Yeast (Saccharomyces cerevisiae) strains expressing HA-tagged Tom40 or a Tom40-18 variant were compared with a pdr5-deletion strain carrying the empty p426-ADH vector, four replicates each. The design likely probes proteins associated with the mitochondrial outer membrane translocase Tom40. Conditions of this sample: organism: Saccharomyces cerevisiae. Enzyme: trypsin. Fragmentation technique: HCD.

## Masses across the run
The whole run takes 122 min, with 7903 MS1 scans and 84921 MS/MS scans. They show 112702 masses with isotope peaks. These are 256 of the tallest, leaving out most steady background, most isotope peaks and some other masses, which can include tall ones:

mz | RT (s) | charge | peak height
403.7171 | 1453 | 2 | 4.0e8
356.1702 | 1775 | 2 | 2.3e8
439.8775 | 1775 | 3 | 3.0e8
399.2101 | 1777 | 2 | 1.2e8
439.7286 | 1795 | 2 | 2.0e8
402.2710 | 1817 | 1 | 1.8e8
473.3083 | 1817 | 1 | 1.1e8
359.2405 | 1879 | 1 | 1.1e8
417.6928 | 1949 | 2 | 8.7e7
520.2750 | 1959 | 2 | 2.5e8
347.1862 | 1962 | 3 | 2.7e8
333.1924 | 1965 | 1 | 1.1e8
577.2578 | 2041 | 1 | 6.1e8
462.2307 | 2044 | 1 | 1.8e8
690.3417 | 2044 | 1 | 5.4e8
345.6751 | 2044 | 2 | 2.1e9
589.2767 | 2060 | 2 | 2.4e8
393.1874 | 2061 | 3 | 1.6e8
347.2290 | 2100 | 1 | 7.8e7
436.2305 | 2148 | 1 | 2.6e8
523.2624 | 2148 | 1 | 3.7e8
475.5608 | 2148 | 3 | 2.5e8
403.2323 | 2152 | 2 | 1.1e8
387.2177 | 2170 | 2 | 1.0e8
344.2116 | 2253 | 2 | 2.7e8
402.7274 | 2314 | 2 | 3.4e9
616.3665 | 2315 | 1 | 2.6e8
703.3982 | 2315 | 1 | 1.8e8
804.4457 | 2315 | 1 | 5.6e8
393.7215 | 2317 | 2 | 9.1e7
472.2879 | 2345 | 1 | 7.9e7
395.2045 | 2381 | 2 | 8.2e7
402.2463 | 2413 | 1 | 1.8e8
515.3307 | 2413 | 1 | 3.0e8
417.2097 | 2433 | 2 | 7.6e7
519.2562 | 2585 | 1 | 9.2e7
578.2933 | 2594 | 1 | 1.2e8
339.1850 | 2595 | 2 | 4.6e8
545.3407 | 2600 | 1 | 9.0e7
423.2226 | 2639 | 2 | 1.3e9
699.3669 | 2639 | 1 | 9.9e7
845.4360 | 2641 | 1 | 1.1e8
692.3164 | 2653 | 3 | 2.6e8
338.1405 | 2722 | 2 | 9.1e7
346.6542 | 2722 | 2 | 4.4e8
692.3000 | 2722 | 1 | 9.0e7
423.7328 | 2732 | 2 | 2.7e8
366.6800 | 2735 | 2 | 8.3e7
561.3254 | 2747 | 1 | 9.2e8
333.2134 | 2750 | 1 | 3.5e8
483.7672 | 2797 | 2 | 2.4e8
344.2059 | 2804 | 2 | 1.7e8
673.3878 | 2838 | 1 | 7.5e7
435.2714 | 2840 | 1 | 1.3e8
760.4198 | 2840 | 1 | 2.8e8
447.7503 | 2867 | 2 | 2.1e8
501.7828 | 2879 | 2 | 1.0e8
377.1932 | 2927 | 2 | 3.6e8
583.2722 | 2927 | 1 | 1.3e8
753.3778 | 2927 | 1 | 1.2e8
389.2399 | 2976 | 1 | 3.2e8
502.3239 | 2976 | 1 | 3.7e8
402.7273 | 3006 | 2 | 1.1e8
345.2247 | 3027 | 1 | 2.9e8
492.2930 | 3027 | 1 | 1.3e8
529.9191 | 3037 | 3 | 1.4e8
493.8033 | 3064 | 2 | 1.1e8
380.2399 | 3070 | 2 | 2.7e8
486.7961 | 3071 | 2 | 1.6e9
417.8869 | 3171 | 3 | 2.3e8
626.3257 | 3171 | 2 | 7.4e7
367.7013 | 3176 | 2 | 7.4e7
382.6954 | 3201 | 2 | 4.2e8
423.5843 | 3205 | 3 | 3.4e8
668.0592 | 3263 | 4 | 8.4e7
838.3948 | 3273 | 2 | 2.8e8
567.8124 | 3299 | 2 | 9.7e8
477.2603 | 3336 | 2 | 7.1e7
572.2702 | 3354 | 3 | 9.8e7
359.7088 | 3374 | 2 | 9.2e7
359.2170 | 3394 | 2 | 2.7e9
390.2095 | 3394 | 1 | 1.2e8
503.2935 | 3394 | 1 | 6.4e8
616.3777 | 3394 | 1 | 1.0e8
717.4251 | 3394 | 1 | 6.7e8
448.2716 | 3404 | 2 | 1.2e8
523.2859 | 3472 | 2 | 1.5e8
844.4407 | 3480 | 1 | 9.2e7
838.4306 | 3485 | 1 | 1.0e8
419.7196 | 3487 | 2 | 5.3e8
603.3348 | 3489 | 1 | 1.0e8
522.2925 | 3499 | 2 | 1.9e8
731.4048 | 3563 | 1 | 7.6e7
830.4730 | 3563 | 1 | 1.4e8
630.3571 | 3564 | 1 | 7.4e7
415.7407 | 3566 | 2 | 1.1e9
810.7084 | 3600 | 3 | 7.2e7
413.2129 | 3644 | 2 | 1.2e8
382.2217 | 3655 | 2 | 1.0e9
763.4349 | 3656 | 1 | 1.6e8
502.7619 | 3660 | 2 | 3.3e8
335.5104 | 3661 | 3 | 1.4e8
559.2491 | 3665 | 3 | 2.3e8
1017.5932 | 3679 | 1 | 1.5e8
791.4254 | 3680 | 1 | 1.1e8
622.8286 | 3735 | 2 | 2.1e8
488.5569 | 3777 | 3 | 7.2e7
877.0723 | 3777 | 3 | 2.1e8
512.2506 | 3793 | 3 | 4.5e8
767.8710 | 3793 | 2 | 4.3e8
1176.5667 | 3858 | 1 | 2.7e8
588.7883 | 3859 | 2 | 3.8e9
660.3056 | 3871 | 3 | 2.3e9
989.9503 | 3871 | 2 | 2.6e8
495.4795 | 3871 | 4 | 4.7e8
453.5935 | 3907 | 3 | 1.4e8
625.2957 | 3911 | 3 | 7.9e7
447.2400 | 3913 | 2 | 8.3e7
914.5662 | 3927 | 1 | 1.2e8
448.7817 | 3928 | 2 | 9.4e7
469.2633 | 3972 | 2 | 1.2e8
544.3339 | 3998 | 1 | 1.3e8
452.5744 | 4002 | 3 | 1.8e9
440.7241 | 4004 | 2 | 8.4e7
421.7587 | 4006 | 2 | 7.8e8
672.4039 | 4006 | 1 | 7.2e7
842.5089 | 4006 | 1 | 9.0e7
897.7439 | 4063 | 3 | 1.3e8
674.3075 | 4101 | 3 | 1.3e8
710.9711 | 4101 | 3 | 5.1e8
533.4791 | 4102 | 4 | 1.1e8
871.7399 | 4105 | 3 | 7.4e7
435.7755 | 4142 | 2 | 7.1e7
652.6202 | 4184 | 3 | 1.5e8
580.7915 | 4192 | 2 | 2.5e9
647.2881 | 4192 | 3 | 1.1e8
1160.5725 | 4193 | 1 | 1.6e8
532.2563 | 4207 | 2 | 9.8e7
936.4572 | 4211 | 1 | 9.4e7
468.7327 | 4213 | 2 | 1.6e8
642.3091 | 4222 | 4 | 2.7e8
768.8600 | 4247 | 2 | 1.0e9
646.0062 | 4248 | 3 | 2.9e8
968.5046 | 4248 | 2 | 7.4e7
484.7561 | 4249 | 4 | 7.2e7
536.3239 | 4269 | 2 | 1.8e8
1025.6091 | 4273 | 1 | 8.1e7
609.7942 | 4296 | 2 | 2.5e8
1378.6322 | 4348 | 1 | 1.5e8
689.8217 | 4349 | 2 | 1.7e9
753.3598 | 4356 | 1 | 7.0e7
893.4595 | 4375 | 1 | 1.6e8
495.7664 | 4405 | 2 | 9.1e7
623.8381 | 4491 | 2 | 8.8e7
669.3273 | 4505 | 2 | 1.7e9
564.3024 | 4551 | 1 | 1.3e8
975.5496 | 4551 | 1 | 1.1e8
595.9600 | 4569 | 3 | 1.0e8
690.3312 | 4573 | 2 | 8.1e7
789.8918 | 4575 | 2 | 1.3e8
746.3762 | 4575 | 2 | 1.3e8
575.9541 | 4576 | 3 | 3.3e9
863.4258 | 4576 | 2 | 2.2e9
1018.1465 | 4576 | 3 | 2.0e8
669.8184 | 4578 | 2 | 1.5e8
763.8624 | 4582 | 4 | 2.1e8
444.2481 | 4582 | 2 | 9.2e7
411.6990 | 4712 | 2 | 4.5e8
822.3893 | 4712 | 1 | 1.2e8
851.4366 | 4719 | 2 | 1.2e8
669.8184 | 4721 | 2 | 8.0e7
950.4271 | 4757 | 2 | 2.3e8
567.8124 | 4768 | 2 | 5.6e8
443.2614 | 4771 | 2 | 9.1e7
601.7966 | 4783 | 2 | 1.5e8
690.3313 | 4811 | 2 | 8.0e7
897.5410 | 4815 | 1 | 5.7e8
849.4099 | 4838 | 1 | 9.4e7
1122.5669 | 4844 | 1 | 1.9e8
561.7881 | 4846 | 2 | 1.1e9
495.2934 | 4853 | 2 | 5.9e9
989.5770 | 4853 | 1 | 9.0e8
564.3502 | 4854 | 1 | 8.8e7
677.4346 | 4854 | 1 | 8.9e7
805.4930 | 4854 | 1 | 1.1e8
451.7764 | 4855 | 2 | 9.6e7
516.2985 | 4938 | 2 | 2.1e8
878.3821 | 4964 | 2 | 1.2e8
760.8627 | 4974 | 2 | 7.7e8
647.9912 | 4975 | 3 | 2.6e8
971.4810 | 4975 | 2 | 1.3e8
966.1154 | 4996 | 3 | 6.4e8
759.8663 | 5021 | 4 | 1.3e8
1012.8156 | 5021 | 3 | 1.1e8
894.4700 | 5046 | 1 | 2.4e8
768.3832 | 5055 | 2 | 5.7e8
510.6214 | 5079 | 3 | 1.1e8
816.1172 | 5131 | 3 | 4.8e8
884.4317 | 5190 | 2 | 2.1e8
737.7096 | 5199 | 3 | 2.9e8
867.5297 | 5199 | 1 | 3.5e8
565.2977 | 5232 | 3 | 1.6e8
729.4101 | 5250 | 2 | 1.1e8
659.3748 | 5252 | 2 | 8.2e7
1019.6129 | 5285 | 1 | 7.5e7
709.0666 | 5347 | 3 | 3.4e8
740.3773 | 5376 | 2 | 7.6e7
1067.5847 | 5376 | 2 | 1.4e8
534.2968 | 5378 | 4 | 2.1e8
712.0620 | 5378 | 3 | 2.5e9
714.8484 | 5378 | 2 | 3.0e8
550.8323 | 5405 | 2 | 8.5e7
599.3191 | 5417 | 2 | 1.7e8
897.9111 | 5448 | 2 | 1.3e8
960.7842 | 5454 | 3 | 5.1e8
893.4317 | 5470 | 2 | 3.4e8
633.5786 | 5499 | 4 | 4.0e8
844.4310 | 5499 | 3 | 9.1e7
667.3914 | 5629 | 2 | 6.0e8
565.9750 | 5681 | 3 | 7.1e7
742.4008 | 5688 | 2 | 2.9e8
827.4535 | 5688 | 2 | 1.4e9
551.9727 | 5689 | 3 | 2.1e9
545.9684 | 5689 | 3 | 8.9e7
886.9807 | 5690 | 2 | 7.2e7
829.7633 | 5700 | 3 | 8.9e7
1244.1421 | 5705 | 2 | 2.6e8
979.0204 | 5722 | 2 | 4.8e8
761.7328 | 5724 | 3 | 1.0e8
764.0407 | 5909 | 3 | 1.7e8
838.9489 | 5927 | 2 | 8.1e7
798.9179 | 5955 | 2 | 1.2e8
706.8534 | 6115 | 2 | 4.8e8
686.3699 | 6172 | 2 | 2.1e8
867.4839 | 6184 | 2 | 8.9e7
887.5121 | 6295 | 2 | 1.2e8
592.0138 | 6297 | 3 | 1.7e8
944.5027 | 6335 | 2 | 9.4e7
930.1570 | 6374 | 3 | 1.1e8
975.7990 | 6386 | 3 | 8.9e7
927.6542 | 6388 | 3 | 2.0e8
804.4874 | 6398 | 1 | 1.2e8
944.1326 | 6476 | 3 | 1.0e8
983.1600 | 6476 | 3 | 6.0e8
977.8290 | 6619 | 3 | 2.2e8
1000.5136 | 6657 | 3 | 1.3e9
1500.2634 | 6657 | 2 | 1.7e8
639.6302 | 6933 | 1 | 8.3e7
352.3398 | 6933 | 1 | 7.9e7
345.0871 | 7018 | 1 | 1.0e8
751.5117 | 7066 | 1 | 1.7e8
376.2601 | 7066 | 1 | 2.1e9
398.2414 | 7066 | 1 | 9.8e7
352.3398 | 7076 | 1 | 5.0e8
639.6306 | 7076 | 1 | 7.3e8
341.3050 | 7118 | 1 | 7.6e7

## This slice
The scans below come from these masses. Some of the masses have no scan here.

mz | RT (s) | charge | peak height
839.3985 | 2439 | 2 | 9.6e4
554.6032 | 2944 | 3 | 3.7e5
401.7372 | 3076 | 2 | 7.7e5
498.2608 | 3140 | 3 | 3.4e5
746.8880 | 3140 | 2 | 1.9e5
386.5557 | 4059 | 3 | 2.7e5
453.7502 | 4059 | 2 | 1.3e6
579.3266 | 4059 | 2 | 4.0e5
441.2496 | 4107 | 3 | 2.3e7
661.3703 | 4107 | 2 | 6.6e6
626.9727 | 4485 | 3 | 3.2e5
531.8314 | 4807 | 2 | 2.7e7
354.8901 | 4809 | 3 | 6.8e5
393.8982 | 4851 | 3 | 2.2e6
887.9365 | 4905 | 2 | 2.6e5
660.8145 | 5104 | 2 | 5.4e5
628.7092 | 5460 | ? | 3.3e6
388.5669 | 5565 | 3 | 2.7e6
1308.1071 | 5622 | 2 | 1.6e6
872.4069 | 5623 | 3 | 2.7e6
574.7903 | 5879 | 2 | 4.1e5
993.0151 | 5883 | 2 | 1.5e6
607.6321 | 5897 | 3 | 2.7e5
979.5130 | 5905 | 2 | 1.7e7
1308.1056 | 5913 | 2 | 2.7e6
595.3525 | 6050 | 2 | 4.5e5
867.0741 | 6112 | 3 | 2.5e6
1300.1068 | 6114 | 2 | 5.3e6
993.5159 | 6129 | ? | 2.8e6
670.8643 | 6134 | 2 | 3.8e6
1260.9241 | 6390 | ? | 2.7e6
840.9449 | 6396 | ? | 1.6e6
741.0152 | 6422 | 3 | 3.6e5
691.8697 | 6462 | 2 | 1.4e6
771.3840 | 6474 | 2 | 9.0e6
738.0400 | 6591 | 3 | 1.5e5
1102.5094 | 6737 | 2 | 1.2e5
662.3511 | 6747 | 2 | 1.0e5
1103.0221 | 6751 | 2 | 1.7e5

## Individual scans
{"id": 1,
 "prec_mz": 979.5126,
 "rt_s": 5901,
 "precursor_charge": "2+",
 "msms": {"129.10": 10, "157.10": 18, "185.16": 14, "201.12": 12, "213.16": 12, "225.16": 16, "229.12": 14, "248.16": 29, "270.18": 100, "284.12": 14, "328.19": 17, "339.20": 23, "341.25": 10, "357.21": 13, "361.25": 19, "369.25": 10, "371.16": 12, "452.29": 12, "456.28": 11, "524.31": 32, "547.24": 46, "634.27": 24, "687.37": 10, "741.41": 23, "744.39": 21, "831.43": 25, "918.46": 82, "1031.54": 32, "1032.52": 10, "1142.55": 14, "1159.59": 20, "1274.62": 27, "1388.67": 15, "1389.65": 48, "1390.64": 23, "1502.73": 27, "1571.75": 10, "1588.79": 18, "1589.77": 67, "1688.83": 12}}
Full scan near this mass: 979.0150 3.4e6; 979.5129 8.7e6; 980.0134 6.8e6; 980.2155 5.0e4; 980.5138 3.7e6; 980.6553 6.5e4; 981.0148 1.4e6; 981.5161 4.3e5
First choice: GVLVSLN[+0.9840]DQISSGYYITK (prob. 98%)
Peak identities: {"a2": 129.10, "b2": 157.10, "VL-CO internal": 185.16, "SL internal": 201.12, "VL internal": 213.16, "LN[+0.9840] internal": 229.12, "y2": 248.16, "b3": 270.18, "y3": 361.25, "b4": 369.25, "b5": 456.28, "y4": 524.31, "y5": 687.37, "y6": 744.39, "y7": 831.43, "y8": 918.46, "y9": 1031.54, "y10-NH3": 1142.55, "y10": 1159.59, "y11": 1274.62, "y12": 1389.65, "y13": 1502.73, "y14-H2O": 1571.75, "y14": 1589.77, "y15": 1688.83}

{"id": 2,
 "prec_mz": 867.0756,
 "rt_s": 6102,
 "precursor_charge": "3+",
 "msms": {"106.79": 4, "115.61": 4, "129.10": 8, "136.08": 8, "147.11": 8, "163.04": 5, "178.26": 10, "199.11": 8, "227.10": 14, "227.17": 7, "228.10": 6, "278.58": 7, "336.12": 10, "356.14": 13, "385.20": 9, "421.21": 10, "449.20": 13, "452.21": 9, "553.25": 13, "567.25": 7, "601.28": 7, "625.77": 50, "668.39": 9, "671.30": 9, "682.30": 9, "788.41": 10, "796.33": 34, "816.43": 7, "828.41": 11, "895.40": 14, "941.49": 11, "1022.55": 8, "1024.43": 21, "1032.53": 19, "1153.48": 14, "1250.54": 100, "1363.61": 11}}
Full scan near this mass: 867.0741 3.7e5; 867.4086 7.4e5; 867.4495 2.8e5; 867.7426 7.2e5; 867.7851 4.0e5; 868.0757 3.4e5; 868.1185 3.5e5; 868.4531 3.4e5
First choice: YDGIVLATMGAGSLPEEVNETC[+71.0371]MK (prob. 90%)
Peak identities: {"y1-H2O": 129.10, "imm(Y)": 136.08, "y1": 147.11, "PE-CO internal": 199.11, "PE internal": 227.10, "b3": 336.12, "PEE internal": 356.14, "a4": 421.21, "b4": 449.20, "y3": 452.21, "y4": 553.25, "y10 2+": 625.77, "y5": 682.30, "y6": 796.33, "y7": 895.40, "y8": 1024.43, "y9": 1153.48, "y10": 1250.54, "y11": 1363.61}

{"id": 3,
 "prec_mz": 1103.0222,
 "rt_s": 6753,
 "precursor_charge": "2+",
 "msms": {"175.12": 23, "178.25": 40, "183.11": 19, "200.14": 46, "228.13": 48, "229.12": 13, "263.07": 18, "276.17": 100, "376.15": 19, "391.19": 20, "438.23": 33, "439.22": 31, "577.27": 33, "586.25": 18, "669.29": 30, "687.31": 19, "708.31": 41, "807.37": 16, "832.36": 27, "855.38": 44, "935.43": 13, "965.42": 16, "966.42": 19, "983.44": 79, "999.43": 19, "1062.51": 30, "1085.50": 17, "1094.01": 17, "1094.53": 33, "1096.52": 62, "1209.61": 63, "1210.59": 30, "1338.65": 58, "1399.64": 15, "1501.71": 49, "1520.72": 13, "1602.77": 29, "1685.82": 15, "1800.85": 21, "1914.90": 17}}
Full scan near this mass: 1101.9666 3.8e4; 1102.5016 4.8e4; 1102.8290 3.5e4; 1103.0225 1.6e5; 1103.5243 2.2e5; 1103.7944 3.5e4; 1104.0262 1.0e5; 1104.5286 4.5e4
First choice: QVLDM[+15.9949]TYELIQFMWDTR (prob. 99%)
Peak identities: {"y1": 175.12, "a2": 200.14, "b2": 228.13, "LD internal": 229.12, "DM[+15.9949] internal": 263.07, "y2": 276.17, "LDM[+15.9949] internal": 376.15, "y3": 391.19, "b4-H2O": 438.23, "b4-NH3": 439.22, "y4": 577.27, "b5-NH3": 586.25, "y5": 708.31, "y6": 855.38, "y7-H2O": 965.42, "y7-NH3": 966.42, "y7": 983.44, "p-H2O 2+": 1094.01, "y8": 1096.52, "y9": 1209.61, "y10": 1338.65, "y11": 1501.71, "y12": 1602.77}

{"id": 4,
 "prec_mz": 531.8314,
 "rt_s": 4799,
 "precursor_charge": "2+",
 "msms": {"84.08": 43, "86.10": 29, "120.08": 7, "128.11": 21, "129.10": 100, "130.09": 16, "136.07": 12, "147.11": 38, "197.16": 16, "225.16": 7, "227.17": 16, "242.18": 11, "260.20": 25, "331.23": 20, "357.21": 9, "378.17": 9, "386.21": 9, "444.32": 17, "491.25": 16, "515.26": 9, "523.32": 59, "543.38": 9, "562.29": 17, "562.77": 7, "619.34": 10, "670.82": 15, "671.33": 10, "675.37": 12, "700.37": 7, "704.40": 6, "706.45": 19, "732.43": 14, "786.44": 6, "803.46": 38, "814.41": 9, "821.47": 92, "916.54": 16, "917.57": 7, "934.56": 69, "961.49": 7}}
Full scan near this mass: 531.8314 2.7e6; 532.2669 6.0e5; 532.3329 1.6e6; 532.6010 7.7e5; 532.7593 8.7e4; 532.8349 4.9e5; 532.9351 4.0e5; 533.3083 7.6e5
First choice: KLDYVLALK (prob. 99%)
Peak identities: {"imm(K-NH3)": 84.08, "imm(L/I)": 86.10, "y1-H2O": 129.10, "y1-NH3": 130.09, "imm(Y)": 136.07, "y1": 147.11, "b2-NH3": 225.16, "b2": 242.18, "y2": 260.20, "y3": 331.23, "b3": 357.21, "DYV internal": 378.17, "y4": 444.32, "LDYV internal": 491.25, "p-NH3 2+": 523.32, "y5": 543.38, "b5": 619.34, "y6": 706.45, "b6": 732.43, "b7-NH3": 786.44, "b7": 803.46, "y7": 821.47, "b8": 916.54, "y8": 934.56}

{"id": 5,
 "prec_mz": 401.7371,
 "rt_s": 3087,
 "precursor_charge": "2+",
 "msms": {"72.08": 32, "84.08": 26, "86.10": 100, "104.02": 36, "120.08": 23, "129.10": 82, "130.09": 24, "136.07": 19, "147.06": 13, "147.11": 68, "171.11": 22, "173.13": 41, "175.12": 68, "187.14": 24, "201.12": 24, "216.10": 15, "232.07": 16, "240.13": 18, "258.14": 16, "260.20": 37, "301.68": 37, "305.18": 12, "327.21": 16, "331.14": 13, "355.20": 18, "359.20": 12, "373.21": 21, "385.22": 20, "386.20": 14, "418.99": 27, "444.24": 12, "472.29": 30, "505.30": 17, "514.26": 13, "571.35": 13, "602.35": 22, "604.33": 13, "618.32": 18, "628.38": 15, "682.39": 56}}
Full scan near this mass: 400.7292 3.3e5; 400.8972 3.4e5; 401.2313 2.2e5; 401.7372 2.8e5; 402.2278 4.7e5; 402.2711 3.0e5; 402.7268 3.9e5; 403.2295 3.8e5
First choice: LSPGITSK (prob. 55%) / something unlisted (prob. 45%)
Peak identities: {"imm(K-NH3)": 84.08, "imm(L/I)": 86.10, "y1-H2O": 129.10, "y1-NH3": 130.09, "y1": 147.11, "a2": 173.13, "b2": 201.12, "y6 2+": 301.68, "b4": 355.20, "y5": 505.30, "y6": 602.35}

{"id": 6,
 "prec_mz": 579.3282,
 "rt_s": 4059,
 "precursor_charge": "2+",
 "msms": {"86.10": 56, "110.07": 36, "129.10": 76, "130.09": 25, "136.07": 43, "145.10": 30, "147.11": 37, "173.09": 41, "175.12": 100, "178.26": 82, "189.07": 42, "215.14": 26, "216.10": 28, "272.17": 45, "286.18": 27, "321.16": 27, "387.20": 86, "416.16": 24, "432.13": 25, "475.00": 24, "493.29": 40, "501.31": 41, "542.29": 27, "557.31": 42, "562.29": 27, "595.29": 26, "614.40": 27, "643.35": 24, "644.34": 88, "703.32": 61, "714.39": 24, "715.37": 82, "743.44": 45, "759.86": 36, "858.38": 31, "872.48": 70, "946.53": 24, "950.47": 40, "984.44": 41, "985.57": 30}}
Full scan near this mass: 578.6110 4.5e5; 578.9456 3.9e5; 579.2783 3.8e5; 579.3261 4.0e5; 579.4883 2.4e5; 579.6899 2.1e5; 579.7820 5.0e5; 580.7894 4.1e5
First choice: TALEELTKPR (prob. 99%)
Peak identities: {"imm(L/I)": 86.10, "a2": 145.10, "b2": 173.09, "y1": 175.12, "y2": 272.17, "b3": 286.18, "y8 2+": 493.29, "y4": 501.31, "y5": 614.40, "y6": 743.44, "y7": 872.48, "y8": 985.57}

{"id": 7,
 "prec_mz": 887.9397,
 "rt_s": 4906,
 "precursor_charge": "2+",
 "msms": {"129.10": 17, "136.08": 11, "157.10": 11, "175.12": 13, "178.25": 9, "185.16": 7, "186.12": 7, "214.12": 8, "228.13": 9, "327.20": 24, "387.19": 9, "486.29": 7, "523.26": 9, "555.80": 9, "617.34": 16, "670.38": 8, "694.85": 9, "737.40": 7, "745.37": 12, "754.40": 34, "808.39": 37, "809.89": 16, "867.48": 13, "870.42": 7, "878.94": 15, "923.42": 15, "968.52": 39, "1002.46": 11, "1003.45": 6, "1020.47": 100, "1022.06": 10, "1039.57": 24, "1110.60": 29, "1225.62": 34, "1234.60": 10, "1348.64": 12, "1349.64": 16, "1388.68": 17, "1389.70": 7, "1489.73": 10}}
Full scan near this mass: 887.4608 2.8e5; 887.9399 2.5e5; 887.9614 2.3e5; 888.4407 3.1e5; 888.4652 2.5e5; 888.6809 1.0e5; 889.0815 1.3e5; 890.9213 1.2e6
First choice: GVETYDAATLHNSLQR (prob. 99%)
Peak identities: {"a2": 129.10, "imm(Y)": 136.08, "b2": 157.10, "y1": 175.12, "b4": 387.19, "y10 2+": 555.80, "y5": 617.34, "y12 2+": 694.85, "y13 2+": 745.37, "y6": 754.40, "y14 2+": 809.89, "y7": 867.48, "p-H2O 2+": 878.94, "y8": 968.52, "y9": 1039.57, "y10": 1110.60, "y11": 1225.62, "y12": 1388.68, "y13": 1489.73}

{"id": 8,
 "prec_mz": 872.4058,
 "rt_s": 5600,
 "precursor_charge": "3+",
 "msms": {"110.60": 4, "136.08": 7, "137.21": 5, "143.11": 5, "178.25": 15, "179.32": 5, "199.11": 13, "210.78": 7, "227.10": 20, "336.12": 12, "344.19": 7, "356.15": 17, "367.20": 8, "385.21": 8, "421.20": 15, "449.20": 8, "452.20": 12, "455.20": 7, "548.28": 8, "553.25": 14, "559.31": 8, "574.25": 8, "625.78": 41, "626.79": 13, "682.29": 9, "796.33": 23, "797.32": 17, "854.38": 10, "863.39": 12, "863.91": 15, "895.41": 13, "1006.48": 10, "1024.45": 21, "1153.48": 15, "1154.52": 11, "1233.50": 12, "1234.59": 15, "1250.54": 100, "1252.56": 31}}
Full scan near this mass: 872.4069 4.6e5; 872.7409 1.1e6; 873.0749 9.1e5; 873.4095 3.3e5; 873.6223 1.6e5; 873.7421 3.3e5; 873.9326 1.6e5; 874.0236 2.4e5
Relative to scan 2, the neutral mass is about 15.99 Da heavier. Recurring here: that scan's y4, y5, y6, y7, y8, y9, y10 and y10 2+.
First choice: YDGIVLATM[+15.9949]GAGSLPEEVNETC[+71.0371]MK (prob. 90%)
Peak identities: {"imm(Y)": 136.08, "PE-CO internal": 199.11, "PE internal": 227.10, "b3": 336.12, "PEE internal": 356.15, "b4": 449.20, "y3": 452.20, "b5": 548.28, "y4": 553.25, "y10 2+": 625.78, "y5": 682.29, "y6": 796.33, "y7": 895.41, "y8": 1024.45, "y9": 1153.48, "y10-NH3": 1233.50, "b13-H2O": 1234.59, "y10": 1250.54}

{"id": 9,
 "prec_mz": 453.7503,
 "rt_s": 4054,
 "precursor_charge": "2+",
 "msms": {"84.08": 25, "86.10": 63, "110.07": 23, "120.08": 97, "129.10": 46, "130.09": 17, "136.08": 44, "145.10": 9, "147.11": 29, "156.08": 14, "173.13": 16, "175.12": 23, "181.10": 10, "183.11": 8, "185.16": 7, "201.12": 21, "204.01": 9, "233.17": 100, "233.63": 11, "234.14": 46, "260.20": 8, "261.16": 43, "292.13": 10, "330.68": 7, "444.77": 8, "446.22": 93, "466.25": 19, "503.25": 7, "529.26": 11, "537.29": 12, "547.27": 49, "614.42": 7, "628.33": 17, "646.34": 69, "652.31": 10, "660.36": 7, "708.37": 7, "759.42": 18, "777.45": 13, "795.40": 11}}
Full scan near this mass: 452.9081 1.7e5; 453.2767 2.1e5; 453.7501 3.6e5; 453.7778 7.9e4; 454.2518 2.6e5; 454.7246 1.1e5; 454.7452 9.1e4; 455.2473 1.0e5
First choice: FLVTPDSK (prob. 99%)
Peak identities: {"imm(K-NH3)": 84.08, "imm(L/I)": 86.10, "imm(F)": 120.08, "y1-H2O": 129.10, "y1-NH3": 130.09, "y1": 147.11, "VT-CO internal": 173.13, "VT-H2O internal": 183.11, "VT internal": 201.12, "a2": 233.17, "y2": 234.14, "b2": 261.16, "y4": 446.22, "y5-H2O": 529.26, "y5": 547.27, "y6-H2O": 628.33, "y6": 646.34, "y7": 759.42}

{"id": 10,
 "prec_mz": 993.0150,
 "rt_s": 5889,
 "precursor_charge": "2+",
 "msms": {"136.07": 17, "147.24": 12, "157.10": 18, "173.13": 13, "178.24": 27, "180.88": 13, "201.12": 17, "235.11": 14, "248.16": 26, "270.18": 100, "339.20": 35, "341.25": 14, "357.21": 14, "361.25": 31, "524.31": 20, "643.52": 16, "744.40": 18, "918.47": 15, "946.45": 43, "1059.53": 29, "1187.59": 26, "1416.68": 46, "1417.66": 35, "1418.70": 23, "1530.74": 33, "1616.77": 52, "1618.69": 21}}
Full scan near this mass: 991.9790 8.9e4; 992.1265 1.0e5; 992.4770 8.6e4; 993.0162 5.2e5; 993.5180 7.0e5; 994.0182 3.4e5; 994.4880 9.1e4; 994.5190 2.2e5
First choice: GVLVSLNDQIS[+27.9949]SGYYITK (prob. 45%) / GVLVSLNDQISS[+27.9949]GYYITK (prob. 45%)
Peak identities (first sequence): {"imm(Y)": 136.07, "b2": 157.10, "SL internal": 201.12, "y2": 248.16, "b3": 270.18, "y3": 361.25, "y4": 524.31, "y6": 744.40, "y8": 946.45, "y9": 1059.53, "y10": 1187.59, "y12": 1416.68, "y14": 1616.77}

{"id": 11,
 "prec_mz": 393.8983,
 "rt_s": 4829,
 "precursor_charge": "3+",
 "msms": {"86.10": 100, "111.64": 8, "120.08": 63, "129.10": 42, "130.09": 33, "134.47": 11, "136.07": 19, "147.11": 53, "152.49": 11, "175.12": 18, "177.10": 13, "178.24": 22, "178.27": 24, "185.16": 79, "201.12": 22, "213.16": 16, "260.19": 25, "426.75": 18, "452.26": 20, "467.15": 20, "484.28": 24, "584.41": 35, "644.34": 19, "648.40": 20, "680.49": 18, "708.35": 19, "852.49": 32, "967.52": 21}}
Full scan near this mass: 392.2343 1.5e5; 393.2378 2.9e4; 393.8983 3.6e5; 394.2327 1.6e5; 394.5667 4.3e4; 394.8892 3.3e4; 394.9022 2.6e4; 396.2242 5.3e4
First choice: IVDGFM[+15.9949]KLLK (prob. 99%)
Peak identities: {"imm(L/I)": 86.10, "imm(F)": 120.08, "y1-H2O": 129.10, "y1-NH3": 130.09, "y1": 147.11, "a2": 185.16, "b2": 213.16, "y2": 260.19, "y7 2+": 426.75, "y8 2+": 484.28, "y5": 648.40, "y7": 852.49, "y8": 967.52}

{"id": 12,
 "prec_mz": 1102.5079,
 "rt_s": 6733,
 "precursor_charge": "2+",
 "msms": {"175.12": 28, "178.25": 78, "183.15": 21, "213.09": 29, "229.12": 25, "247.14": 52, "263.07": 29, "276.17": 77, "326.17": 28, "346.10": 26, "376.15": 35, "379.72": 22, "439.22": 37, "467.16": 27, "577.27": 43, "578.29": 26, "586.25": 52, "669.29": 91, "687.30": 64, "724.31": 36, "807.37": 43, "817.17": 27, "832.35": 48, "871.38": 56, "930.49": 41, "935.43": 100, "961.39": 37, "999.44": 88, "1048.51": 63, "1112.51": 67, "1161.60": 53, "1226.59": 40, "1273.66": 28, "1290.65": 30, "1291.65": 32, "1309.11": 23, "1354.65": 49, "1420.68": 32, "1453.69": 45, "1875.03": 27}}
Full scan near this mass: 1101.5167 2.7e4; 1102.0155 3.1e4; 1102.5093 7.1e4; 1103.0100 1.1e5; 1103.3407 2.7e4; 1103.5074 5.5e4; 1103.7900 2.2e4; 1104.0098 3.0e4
Against scan 3, this peptide measures about 1.03 Da lighter. Shared peaks include that scan's y1, y2 and y4.
First choice: [-17.0265]-QVLDM[+15.9949]TYELIQFM[+15.9949]WDTR (prob. 99%)
Peak identities: {"y1": 175.12, "LD internal": 229.12, "DM[+15.9949] internal": 263.07, "y2": 276.17, "LDM[+15.9949] internal": 376.15, "b4": 439.22, "y4": 577.27, "b5": 586.25, "b6-H2O": 669.29, "b6": 687.30, "y5": 724.31, "b7-H2O": 832.35, "y6": 871.38, "y7-CH4SO": 935.43, "b8-H2O": 961.39, "y7": 999.44, "y8": 1112.51, "y9-CH4SO": 1161.60, "y10-CH4SO": 1290.65, "y10-CH4SO isotope": 1291.65, "y10": 1354.65}

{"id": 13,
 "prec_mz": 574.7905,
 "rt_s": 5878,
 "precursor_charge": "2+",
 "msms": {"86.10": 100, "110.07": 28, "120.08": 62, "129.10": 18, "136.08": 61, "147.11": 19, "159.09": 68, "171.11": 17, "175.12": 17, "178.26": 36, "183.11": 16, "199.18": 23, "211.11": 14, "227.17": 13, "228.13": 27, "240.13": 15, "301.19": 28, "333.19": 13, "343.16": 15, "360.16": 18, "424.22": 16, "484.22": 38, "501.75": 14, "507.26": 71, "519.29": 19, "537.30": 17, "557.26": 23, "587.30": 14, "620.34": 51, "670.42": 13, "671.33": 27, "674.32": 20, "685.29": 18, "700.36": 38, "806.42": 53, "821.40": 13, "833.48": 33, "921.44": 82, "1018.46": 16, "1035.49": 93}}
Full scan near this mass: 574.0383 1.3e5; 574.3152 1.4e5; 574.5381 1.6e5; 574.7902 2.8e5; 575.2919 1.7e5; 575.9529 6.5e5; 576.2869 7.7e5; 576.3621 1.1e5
First choice: INDWLSSWK (prob. 99%)
Peak identities: {"imm(L/I)": 86.10, "y1-H2O": 129.10, "y1": 147.11, "imm(W)": 159.09, "b2-NH3": 211.11, "b2": 228.13, "y2": 333.19, "b3": 343.16, "y4": 507.26, "y5": 620.34, "y6": 806.42, "y7": 921.44, "y8-NH3": 1018.46, "y8": 1035.49}

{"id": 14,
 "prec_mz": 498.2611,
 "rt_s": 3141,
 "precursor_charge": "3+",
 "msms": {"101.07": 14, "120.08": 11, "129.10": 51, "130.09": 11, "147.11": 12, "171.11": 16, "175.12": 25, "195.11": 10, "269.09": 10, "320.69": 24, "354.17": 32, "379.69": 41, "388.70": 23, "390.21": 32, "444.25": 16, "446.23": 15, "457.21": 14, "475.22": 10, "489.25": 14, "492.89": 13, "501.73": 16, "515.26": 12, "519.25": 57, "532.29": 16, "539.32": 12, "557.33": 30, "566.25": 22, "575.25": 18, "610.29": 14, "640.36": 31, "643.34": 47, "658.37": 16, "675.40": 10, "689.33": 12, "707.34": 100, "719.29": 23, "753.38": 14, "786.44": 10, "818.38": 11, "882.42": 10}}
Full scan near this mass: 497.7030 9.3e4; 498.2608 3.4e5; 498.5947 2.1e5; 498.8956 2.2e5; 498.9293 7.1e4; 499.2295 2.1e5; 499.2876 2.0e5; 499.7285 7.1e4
First choice: KLDSLTQPSQM[+15.9949]TK (prob. 99%)
Peak identities: {"imm(Q)": 101.07, "y1-H2O": 129.10, "y1-NH3": 130.09, "y1": 147.11, "b6-H2O 2+": 320.69, "y6 2+": 354.17, "b4": 444.25, "b5-H2O": 539.32, "b5": 557.33, "y5": 610.29, "b6-H2O": 640.36, "y6-CH4SO": 643.34, "b6": 658.37, "y6-H2O": 689.33, "y6": 707.34, "b7": 786.44, "y7-NH3": 818.38}

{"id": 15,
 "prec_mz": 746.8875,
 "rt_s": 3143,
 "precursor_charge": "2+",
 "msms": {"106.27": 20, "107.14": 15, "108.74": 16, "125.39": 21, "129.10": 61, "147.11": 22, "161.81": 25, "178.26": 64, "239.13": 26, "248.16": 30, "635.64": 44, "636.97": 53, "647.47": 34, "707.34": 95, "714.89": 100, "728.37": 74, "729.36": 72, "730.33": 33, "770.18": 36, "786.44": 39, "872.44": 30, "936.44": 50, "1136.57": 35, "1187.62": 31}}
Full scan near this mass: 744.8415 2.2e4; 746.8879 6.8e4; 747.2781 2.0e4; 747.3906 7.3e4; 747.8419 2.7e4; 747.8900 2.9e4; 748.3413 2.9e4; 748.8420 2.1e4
Same neutral mass as scan 14, in a different charge state and at about the same time. Recurring here: scan 14's b7, y1 and y6.
First choice: KLDSLTQPSQM[+15.9949]TK (prob. 90%)
Peak identities: {"y1-H2O": 129.10, "y1": 147.11, "y2": 248.16, "y6": 707.34, "p-CH4SO 2+": 714.89, "b7": 786.44, "y8-CH4SO": 872.44, "y8": 936.44, "y10": 1136.57}

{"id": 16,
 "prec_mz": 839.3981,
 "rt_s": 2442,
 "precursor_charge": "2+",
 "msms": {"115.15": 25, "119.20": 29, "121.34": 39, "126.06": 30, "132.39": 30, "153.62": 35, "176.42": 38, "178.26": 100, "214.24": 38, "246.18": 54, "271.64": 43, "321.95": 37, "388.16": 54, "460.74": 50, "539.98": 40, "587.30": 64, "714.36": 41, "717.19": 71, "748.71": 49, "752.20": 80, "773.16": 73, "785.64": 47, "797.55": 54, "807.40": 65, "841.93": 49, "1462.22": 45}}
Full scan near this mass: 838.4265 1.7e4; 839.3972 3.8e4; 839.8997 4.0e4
First choice: SYHAASQM[+15.9949]AKPEDVK (prob. 90%)
Peak identities: {"y2": 246.18, "b3": 388.16, "y5": 587.30, "y13 2+": 714.36, "p-CH4SO 2+": 807.40}

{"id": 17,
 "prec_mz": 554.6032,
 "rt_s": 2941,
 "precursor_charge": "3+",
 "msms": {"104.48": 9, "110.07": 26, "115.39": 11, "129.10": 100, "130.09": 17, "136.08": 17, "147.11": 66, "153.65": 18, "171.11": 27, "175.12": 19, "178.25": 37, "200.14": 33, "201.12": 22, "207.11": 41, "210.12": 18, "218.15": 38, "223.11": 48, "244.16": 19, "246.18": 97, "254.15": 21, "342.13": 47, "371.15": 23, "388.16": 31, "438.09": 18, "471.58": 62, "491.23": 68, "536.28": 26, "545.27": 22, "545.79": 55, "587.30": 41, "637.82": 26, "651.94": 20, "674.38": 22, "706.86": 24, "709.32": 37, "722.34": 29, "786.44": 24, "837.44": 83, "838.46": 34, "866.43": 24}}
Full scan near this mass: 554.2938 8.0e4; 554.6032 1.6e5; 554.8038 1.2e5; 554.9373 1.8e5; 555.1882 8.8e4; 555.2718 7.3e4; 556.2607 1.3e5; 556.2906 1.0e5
Against scan 16, this peptide measures about 15.99 Da lighter. The peaks in common include scan 16's b3, y2 and y5.
First choice: SYHAASQMAKPEDVK (prob. 90%)
Peak identities: {"imm(H)": 110.07, "y1-H2O": 129.10, "y1-NH3": 130.09, "imm(Y)": 136.08, "y1": 147.11, "a2": 223.11, "y2": 246.18, "PED internal": 342.13, "b3": 388.16, "y5": 587.30, "y12 2+": 637.82, "y7": 786.44}

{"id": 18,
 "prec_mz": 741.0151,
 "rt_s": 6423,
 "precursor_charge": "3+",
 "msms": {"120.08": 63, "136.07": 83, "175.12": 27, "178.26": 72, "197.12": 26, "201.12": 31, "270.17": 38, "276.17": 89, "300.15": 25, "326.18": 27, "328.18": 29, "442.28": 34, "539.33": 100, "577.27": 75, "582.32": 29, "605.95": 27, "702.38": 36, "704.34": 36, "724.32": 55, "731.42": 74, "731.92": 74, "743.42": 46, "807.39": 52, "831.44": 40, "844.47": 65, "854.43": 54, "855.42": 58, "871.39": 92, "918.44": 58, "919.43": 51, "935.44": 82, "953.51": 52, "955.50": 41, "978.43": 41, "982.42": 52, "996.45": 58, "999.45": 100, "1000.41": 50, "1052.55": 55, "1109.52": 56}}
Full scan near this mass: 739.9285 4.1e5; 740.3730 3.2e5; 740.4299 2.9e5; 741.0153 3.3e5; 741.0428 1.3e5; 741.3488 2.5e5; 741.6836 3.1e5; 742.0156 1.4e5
Compared with scan 3, the neutral mass is about 15.99 Da heavier. Shared peaks include that scan's y1, y2 and y4. Moved by the same mass: scan 3's y5 to 724.32, y6 to 871.39, y7 to 999.45.
First choice: QVLDM[+15.9949]TYELIQFM[+15.9949]WDTR (prob. 99%)
Peak identities: {"imm(F)": 120.08, "imm(Y)": 136.07, "y1": 175.12, "y2": 276.17, "y4": 577.27, "b6": 704.34, "y5": 724.32, "y6-CH4SO": 807.39, "y6": 871.39, "b8-H2O": 978.43, "y7-NH3": 982.42, "b8": 996.45, "y7": 999.45, "b9": 1109.52}

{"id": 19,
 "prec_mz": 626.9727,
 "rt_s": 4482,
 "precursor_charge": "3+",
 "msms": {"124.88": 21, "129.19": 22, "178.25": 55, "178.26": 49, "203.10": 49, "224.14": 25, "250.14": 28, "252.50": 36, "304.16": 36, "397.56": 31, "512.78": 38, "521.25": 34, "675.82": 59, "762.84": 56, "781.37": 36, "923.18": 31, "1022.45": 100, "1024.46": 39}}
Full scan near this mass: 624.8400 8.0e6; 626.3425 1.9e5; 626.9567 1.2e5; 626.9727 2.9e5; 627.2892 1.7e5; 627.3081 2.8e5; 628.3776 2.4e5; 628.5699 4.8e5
First choice: QLLC[+71.0371]GASIGTMDADKER (prob. 90%)
Peak identities: {"b2-H2O": 224.14, "y2": 304.16, "y13 2+": 675.82, "y14 2+": 762.84, "y9": 1022.45}

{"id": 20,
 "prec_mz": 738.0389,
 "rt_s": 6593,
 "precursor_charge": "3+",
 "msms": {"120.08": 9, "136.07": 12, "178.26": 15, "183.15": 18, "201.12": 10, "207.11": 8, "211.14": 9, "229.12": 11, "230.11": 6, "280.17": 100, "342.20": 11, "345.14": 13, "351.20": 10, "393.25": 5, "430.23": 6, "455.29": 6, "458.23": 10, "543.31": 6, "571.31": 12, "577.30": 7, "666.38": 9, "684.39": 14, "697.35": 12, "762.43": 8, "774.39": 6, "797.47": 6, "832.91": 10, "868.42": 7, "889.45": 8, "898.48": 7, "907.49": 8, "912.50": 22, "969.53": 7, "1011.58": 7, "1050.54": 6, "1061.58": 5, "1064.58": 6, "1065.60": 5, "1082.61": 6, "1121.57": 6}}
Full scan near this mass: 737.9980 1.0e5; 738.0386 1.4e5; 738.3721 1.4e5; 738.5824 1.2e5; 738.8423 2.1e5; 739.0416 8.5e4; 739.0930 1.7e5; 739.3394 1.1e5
First choice: AYSILGFMAHAYIWASGTPR (prob. 90%)
Peak identities: {"imm(F)": 120.08, "imm(Y)": 136.07, "a2": 207.11, "y7": 774.39, "y15 2+": 832.91, "y16 2+": 889.45, "y9": 1050.54, "y10": 1121.57}

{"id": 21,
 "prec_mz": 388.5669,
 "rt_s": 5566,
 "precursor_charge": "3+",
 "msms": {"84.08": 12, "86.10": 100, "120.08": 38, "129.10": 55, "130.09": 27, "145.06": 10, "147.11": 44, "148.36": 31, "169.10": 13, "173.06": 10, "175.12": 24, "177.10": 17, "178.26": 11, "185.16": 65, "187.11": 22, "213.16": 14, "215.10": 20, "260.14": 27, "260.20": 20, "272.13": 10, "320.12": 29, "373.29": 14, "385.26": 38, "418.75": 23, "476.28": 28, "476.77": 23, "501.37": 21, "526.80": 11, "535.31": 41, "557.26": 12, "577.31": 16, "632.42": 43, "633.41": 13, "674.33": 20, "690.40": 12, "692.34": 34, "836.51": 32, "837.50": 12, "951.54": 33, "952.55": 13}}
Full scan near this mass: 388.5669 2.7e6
Relative to scan 11, this peptide measures about 15.99 Da lighter. Recurring here: scan 11's b2, y1 and y2. Moved by the same mass, divided by the ion's charge: that scan's y5 to 632.42, y7 to 836.51, y7 2+ to 418.75, y8 to 951.54, y8 2+ to 476.28.
First choice: IVDGFMKLLK (prob. 99%)
Peak identities: {"imm(K-NH3)": 84.08, "imm(L/I)": 86.10, "imm(F)": 120.08, "y1-H2O": 129.10, "y1-NH3": 130.09, "DG-CO internal": 145.06, "y1": 147.11, "DG internal": 173.06, "a2": 185.16, "VD-CO internal": 187.11, "b2": 213.16, "VD internal": 215.10, "y2": 260.20, "VDG internal": 272.13, "DGF internal": 320.12, "y3": 373.29, "y7 2+": 418.75, "y8 2+": 476.28, "y4": 501.37, "y5": 632.42, "y7": 836.51, "y8": 951.54}

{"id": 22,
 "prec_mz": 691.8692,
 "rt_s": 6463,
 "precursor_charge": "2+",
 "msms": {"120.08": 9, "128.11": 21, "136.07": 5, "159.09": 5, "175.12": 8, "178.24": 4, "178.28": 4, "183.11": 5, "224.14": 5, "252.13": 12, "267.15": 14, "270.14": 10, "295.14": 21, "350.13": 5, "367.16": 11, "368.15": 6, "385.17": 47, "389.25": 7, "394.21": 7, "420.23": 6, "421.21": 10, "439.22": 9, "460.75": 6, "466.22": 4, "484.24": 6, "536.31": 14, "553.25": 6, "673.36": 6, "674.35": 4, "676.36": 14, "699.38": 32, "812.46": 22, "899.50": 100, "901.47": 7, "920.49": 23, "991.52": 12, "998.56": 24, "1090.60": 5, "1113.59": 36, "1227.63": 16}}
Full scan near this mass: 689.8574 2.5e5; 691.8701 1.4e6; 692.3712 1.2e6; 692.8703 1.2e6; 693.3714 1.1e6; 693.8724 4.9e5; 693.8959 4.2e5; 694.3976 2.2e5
First choice: [+42.0106]-LNDVSLYFLTR (prob. 80%) / something unlisted (prob. 20%)
Peak identities: {"imm(F)": 120.08, "a1": 128.11, "imm(Y)": 136.07, "y1": 175.12, "b2-H2O": 252.13, "b2": 270.14, "b3-H2O": 367.16, "b3-NH3": 368.15, "b3": 385.17, "y3": 389.25, "b4-H2O": 466.22, "b4": 484.24, "y4": 536.31, "b5-H2O": 553.25, "y5": 699.38, "y6": 812.46, "y7": 899.50, "y8": 998.56, "y9": 1113.59, "y10": 1227.63}

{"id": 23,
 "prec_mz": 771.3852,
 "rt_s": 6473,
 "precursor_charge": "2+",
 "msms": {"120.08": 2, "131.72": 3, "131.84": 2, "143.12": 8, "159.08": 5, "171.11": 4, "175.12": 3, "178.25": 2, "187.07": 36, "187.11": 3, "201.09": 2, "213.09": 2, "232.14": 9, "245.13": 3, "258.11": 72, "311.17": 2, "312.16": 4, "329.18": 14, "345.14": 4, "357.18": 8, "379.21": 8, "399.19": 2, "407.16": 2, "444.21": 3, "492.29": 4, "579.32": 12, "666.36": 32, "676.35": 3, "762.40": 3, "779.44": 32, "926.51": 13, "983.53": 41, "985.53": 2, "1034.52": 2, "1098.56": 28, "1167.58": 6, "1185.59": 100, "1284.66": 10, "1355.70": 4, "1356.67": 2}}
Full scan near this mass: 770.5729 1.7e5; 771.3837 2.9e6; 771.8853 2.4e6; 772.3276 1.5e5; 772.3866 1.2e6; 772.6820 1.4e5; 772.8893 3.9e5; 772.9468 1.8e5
First choice: GEAVSDGFLSSLFGR (prob. 99%)
Peak identities: {"imm(F)": 120.08, "AV-CO internal": 143.12, "a2": 159.08, "AV internal": 171.11, "y1": 175.12, "b2": 187.07, "VS internal": 187.11, "EA internal": 201.09, "y2": 232.14, "b3": 258.11, "a4": 329.18, "b4": 357.18, "y3": 379.21, "SDGF internal": 407.16, "b5": 444.21, "y4": 492.29, "y5": 579.32, "y6": 666.36, "y7": 779.44, "y8": 926.51, "y9": 983.53, "y10": 1098.56, "y11-H2O": 1167.58, "y11": 1185.59, "y12": 1284.66, "y13": 1355.70}

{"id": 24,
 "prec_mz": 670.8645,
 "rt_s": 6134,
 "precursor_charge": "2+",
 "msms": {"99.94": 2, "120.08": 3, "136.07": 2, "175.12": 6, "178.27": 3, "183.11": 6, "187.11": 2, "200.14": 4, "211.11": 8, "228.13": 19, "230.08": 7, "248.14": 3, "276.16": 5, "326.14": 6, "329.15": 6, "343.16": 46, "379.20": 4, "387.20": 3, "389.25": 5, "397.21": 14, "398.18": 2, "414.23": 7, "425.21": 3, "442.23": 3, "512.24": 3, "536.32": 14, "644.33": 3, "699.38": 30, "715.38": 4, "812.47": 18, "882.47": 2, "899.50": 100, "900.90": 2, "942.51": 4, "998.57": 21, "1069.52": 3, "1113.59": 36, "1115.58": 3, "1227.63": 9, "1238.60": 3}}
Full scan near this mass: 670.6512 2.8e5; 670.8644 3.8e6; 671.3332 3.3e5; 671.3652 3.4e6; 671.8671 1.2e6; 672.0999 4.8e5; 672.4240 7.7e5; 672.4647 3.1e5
First choice: LNDVSLYFLTR (prob. 99%)
Peak identities: {"imm(F)": 120.08, "imm(Y)": 136.07, "y1": 175.12, "VS internal": 187.11, "a2": 200.14, "b2-NH3": 211.11, "b2": 228.13, "ND internal": 230.08, "y2": 276.16, "b3-NH3": 326.14, "NDV internal": 329.15, "b3": 343.16, "y3": 389.25, "a4": 414.23, "b4": 442.23, "y4": 536.32, "y5": 699.38, "y6": 812.47, "y7-NH3": 882.47, "y7": 899.50, "y8": 998.57, "y9": 1113.59, "y10": 1227.63}

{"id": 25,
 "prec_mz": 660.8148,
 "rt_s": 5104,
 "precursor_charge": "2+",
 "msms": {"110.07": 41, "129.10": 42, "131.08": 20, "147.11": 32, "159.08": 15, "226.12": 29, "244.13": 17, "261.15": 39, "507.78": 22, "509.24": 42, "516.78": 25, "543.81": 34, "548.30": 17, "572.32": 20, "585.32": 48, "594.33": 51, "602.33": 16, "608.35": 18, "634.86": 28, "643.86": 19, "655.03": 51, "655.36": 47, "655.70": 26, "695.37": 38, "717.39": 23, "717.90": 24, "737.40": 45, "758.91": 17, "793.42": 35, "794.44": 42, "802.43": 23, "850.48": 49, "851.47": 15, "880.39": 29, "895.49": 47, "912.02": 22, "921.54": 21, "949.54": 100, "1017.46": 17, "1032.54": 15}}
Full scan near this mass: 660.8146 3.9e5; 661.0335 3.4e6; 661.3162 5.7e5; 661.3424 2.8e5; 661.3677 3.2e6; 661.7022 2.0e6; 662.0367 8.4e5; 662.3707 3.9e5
First choice: GFVHFEEEGAAK (prob. 55%) / something unlisted (prob. 45%)
Peak identities: {"imm(H)": 110.07, "y1-H2O": 129.10, "y1": 147.11, "y9 2+": 509.24, "y8": 880.39, "y9": 1017.46}

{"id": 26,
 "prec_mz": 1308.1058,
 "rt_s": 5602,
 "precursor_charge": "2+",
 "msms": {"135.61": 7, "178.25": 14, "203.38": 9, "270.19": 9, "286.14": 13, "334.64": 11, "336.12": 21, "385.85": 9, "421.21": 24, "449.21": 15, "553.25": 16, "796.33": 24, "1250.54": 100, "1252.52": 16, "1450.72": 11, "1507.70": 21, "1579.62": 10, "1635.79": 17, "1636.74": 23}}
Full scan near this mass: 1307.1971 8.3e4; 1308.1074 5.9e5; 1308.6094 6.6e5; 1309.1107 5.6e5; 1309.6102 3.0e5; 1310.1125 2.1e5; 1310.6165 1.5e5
The same neutral mass as scan 8, in a different charge state and at about the same time. The peaks in common include scan 8's b3, b4, y4, y6 and y10.
First choice: YDGIVLATM[+15.9949]GAGSLPEEVNETC[+71.0371]MK (prob. 90%)
Peak identities: {"DGI internal": 286.14, "b3": 336.12, "b4": 449.21, "y4": 553.25, "y6": 796.33, "y10": 1250.54, "y13": 1507.70}

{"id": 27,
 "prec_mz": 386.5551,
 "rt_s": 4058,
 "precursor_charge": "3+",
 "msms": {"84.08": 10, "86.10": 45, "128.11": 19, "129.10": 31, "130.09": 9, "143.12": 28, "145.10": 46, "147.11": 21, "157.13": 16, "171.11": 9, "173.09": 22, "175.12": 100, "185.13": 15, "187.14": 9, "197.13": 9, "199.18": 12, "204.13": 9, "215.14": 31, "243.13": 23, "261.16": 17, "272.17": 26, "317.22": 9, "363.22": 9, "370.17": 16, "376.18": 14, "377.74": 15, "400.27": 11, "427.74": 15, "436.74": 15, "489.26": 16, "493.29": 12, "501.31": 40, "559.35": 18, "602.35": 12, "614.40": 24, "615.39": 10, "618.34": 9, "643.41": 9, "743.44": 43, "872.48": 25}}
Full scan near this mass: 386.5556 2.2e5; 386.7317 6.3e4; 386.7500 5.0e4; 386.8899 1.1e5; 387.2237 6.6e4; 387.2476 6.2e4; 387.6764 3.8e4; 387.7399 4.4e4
The same neutral mass as scan 6, in a different charge state and at about the same time. The peaks in common include scan 6's b2, y1, y2, y4, y5, y6, y7 and y8 2+.
First choice: TALEELTKPR (prob. 99%)
Peak identities: {"imm(K-NH3)": 84.08, "imm(L/I)": 86.10, "a2": 145.10, "AL-CO internal": 157.13, "b2": 173.09, "y1": 175.12, "AL internal": 185.13, "LT-CO internal": 187.14, "LT-H2O internal": 197.13, "LT internal": 215.14, "LE internal": 243.13, "y2": 272.17, "y6-H2O 2+": 363.22, "y3": 400.27, "y7-H2O 2+": 427.74, "y7 2+": 436.74, "y8 2+": 493.29, "y4": 501.31, "y5": 614.40, "y6": 743.44, "y7": 872.48}

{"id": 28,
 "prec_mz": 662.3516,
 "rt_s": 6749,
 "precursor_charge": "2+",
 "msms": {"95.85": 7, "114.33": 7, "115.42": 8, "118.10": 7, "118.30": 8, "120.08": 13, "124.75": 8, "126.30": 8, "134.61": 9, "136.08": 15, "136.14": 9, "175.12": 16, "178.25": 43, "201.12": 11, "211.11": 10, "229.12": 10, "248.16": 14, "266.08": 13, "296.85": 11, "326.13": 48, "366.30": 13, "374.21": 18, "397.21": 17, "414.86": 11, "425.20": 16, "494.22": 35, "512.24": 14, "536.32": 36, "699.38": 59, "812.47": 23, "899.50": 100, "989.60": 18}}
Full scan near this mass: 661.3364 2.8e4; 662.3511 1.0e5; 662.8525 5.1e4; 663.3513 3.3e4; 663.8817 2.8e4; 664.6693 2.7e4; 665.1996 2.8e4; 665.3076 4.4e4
Compared with scan 24, this peptide measures about 17.03 Da lighter. Recurring here: that scan's y1, y4, y5, y6 and y7. Moved by the same mass: that scan's b2 to 211.11, b3 to 326.13, b4 to 425.20.
First choice: LN[-17.0265]DVSLYFLTR (prob. 70%) / something unlisted (prob. 30%)
Peak identities: {"imm(F)": 120.08, "imm(Y)": 136.08, "y1": 175.12, "SL internal": 201.12, "b2": 211.11, "b3": 326.13, "a4": 397.21, "b4": 425.20, "b5-H2O": 494.22, "b5": 512.24, "y4": 536.32, "y5": 699.38, "y6": 812.47, "y7": 899.50}

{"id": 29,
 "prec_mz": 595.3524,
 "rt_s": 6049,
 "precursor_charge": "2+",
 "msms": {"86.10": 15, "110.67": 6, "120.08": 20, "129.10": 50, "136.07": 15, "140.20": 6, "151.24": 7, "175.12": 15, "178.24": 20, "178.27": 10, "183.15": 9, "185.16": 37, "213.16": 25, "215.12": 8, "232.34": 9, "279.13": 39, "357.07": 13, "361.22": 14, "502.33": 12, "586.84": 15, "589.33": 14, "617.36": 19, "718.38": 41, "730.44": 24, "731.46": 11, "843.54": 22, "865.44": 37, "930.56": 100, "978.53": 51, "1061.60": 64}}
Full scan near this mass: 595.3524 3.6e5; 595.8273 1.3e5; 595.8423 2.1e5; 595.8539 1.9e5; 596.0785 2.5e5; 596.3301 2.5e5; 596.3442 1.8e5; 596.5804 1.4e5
First choice: KMSLIDLLTR (prob. 99%)
Peak identities: {"imm(L/I)": 86.10, "y1": 175.12, "y4": 502.33, "p-NH3 2+": 586.84, "y5": 617.36, "y6": 730.44, "y7": 843.54, "y8": 930.56, "y9": 1061.60}

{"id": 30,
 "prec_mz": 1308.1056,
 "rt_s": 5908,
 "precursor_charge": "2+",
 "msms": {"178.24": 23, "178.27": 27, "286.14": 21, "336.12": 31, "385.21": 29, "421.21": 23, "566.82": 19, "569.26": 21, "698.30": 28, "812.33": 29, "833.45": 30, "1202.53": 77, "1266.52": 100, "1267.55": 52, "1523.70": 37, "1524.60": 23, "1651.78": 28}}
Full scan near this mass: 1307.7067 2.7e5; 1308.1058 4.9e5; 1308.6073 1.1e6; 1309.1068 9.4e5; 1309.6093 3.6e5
Relative to scan 2, this peptide measures about 15.99 Da heavier. Shared peaks include that scan's b3. Shifted by that mass: that scan's y5 to 698.30, y6 to 812.33, y10 to 1266.52.
First choice: YDGIVLATMGAGSLPEEVNETC[+71.0371]M[+15.9949]K (prob. 60%) / something unlisted (prob. 40%)
Peak identities: {"b3": 336.12, "DGIV internal": 385.21, "PEEVN internal": 569.26, "y5": 698.30, "y6": 812.33, "b8": 833.45, "y10": 1266.52, "y13": 1523.70}

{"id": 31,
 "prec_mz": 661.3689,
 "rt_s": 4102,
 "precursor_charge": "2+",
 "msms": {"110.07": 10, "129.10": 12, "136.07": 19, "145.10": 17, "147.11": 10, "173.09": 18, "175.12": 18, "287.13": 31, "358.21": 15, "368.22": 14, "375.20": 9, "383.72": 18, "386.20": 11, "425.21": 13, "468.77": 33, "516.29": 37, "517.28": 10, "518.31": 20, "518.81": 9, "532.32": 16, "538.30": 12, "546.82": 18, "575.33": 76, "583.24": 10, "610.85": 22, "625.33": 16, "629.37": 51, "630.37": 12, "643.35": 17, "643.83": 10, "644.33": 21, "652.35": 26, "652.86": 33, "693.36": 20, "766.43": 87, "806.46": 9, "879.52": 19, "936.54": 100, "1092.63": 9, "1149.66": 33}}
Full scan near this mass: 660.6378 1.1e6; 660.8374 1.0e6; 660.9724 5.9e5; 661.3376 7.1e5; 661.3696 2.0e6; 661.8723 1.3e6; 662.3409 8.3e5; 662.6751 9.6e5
First choice: TAGGVGLHINNIR (prob. 99%)
Peak identities: {"imm(H)": 110.07, "a2": 145.10, "b2": 173.09, "y1": 175.12, "b4": 287.13, "a5": 358.21, "y6-NH3 2+": 375.20, "y6 2+": 383.72, "b5": 386.20, "b6-H2O": 425.21, "y8 2+": 468.77, "y4": 516.29, "y9 2+": 518.31, "b7-H2O": 538.30, "y10 2+": 546.82, "y11 2+": 575.33, "y12 2+": 610.85, "y5": 629.37, "p-NH3 2+": 652.86, "b8": 693.36, "y6": 766.43, "b9": 806.46, "y7": 879.52, "y8": 936.54, "y10": 1092.63, "y11": 1149.66}

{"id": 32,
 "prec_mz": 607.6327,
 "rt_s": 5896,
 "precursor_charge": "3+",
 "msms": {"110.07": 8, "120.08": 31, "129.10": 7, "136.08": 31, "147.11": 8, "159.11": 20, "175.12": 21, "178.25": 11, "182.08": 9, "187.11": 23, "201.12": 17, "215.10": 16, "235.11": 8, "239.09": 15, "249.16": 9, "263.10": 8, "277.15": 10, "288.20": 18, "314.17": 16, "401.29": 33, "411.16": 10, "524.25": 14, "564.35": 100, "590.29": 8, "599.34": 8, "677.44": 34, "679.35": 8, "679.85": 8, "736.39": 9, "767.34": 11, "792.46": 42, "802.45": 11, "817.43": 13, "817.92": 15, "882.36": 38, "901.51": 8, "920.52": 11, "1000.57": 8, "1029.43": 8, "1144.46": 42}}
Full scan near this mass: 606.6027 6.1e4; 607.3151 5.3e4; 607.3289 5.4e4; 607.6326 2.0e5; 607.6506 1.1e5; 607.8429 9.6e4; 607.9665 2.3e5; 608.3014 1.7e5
First choice: GDTHLGGEDFDIYLLR (prob. 99%)
Peak identities: {"imm(H)": 110.07, "imm(F)": 120.08, "imm(Y)": 136.08, "y1": 175.12, "DF-CO internal": 235.11, "IY-CO internal": 249.16, "DF internal": 263.10, "IY internal": 277.15, "y2": 288.20, "y3": 401.29, "b4": 411.16, "b5": 524.25, "y4": 564.35, "y5": 677.44, "b8": 767.34, "y6": 792.46, "b9": 882.36, "b10": 1029.43, "b11": 1144.46}

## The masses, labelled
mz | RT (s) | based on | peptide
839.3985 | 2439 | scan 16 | SYHAASQM[+15.9949]AKPEDVK
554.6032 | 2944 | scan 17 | SYHAASQMAKPEDVK
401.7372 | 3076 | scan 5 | LSPGITSK (uncertain)
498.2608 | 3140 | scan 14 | KLDSLTQPSQM[+15.9949]TK
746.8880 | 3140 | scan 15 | KLDSLTQPSQM[+15.9949]TK
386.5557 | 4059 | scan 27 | TALEELTKPR
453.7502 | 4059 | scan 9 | FLVTPDSK
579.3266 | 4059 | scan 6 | TALEELTKPR
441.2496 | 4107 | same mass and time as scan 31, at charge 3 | TAGGVGLHINNIR
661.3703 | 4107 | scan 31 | TAGGVGLHINNIR
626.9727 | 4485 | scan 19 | QLLC[+71.0371]GASIGTMDADKER
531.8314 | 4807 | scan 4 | KLDYVLALK
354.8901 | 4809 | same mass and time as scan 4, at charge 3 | KLDYVLALK
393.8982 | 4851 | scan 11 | IVDGFM[+15.9949]KLLK
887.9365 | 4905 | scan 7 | GVETYDAATLHNSLQR
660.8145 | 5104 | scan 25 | GFVHFEEEGAAK (uncertain)
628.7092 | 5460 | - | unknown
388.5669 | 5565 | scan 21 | IVDGFMKLLK
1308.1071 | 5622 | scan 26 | YDGIVLATM[+15.9949]GAGSLPEEVNETC[+71.0371]MK
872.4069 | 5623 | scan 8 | YDGIVLATM[+15.9949]GAGSLPEEVNETC[+71.0371]MK
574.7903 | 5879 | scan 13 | INDWLSSWK
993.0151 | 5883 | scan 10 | GVLVSLNDQIS[+27.9949]SGYYITK (site uncertain)
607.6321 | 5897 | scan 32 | GDTHLGGEDFDIYLLR
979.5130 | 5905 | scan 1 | GVLVSLN[+0.9840]DQISSGYYITK
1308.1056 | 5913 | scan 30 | YDGIVLATMGAGSLPEEVNETC[+71.0371]M[+15.9949]K (uncertain)
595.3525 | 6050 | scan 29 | KMSLIDLLTR
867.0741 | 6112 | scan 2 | YDGIVLATMGAGSLPEEVNETC[+71.0371]MK
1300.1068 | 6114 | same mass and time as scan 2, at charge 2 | YDGIVLATMGAGSLPEEVNETC[+71.0371]MK
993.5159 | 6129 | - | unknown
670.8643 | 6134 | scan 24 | LNDVSLYFLTR
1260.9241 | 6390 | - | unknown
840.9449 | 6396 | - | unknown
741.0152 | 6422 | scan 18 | QVLDM[+15.9949]TYELIQFM[+15.9949]WDTR
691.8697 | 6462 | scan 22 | [+42.0106]-LNDVSLYFLTR (uncertain)
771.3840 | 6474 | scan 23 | GEAVSDGFLSSLFGR
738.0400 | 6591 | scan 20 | AYSILGFMAHAYIWASGTPR
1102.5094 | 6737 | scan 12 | [-17.0265]-QVLDM[+15.9949]TYELIQFM[+15.9949]WDTR
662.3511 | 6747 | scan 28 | LN[-17.0265]DVSLYFLTR (uncertain)
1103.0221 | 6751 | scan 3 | QVLDM[+15.9949]TYELIQFMWDTR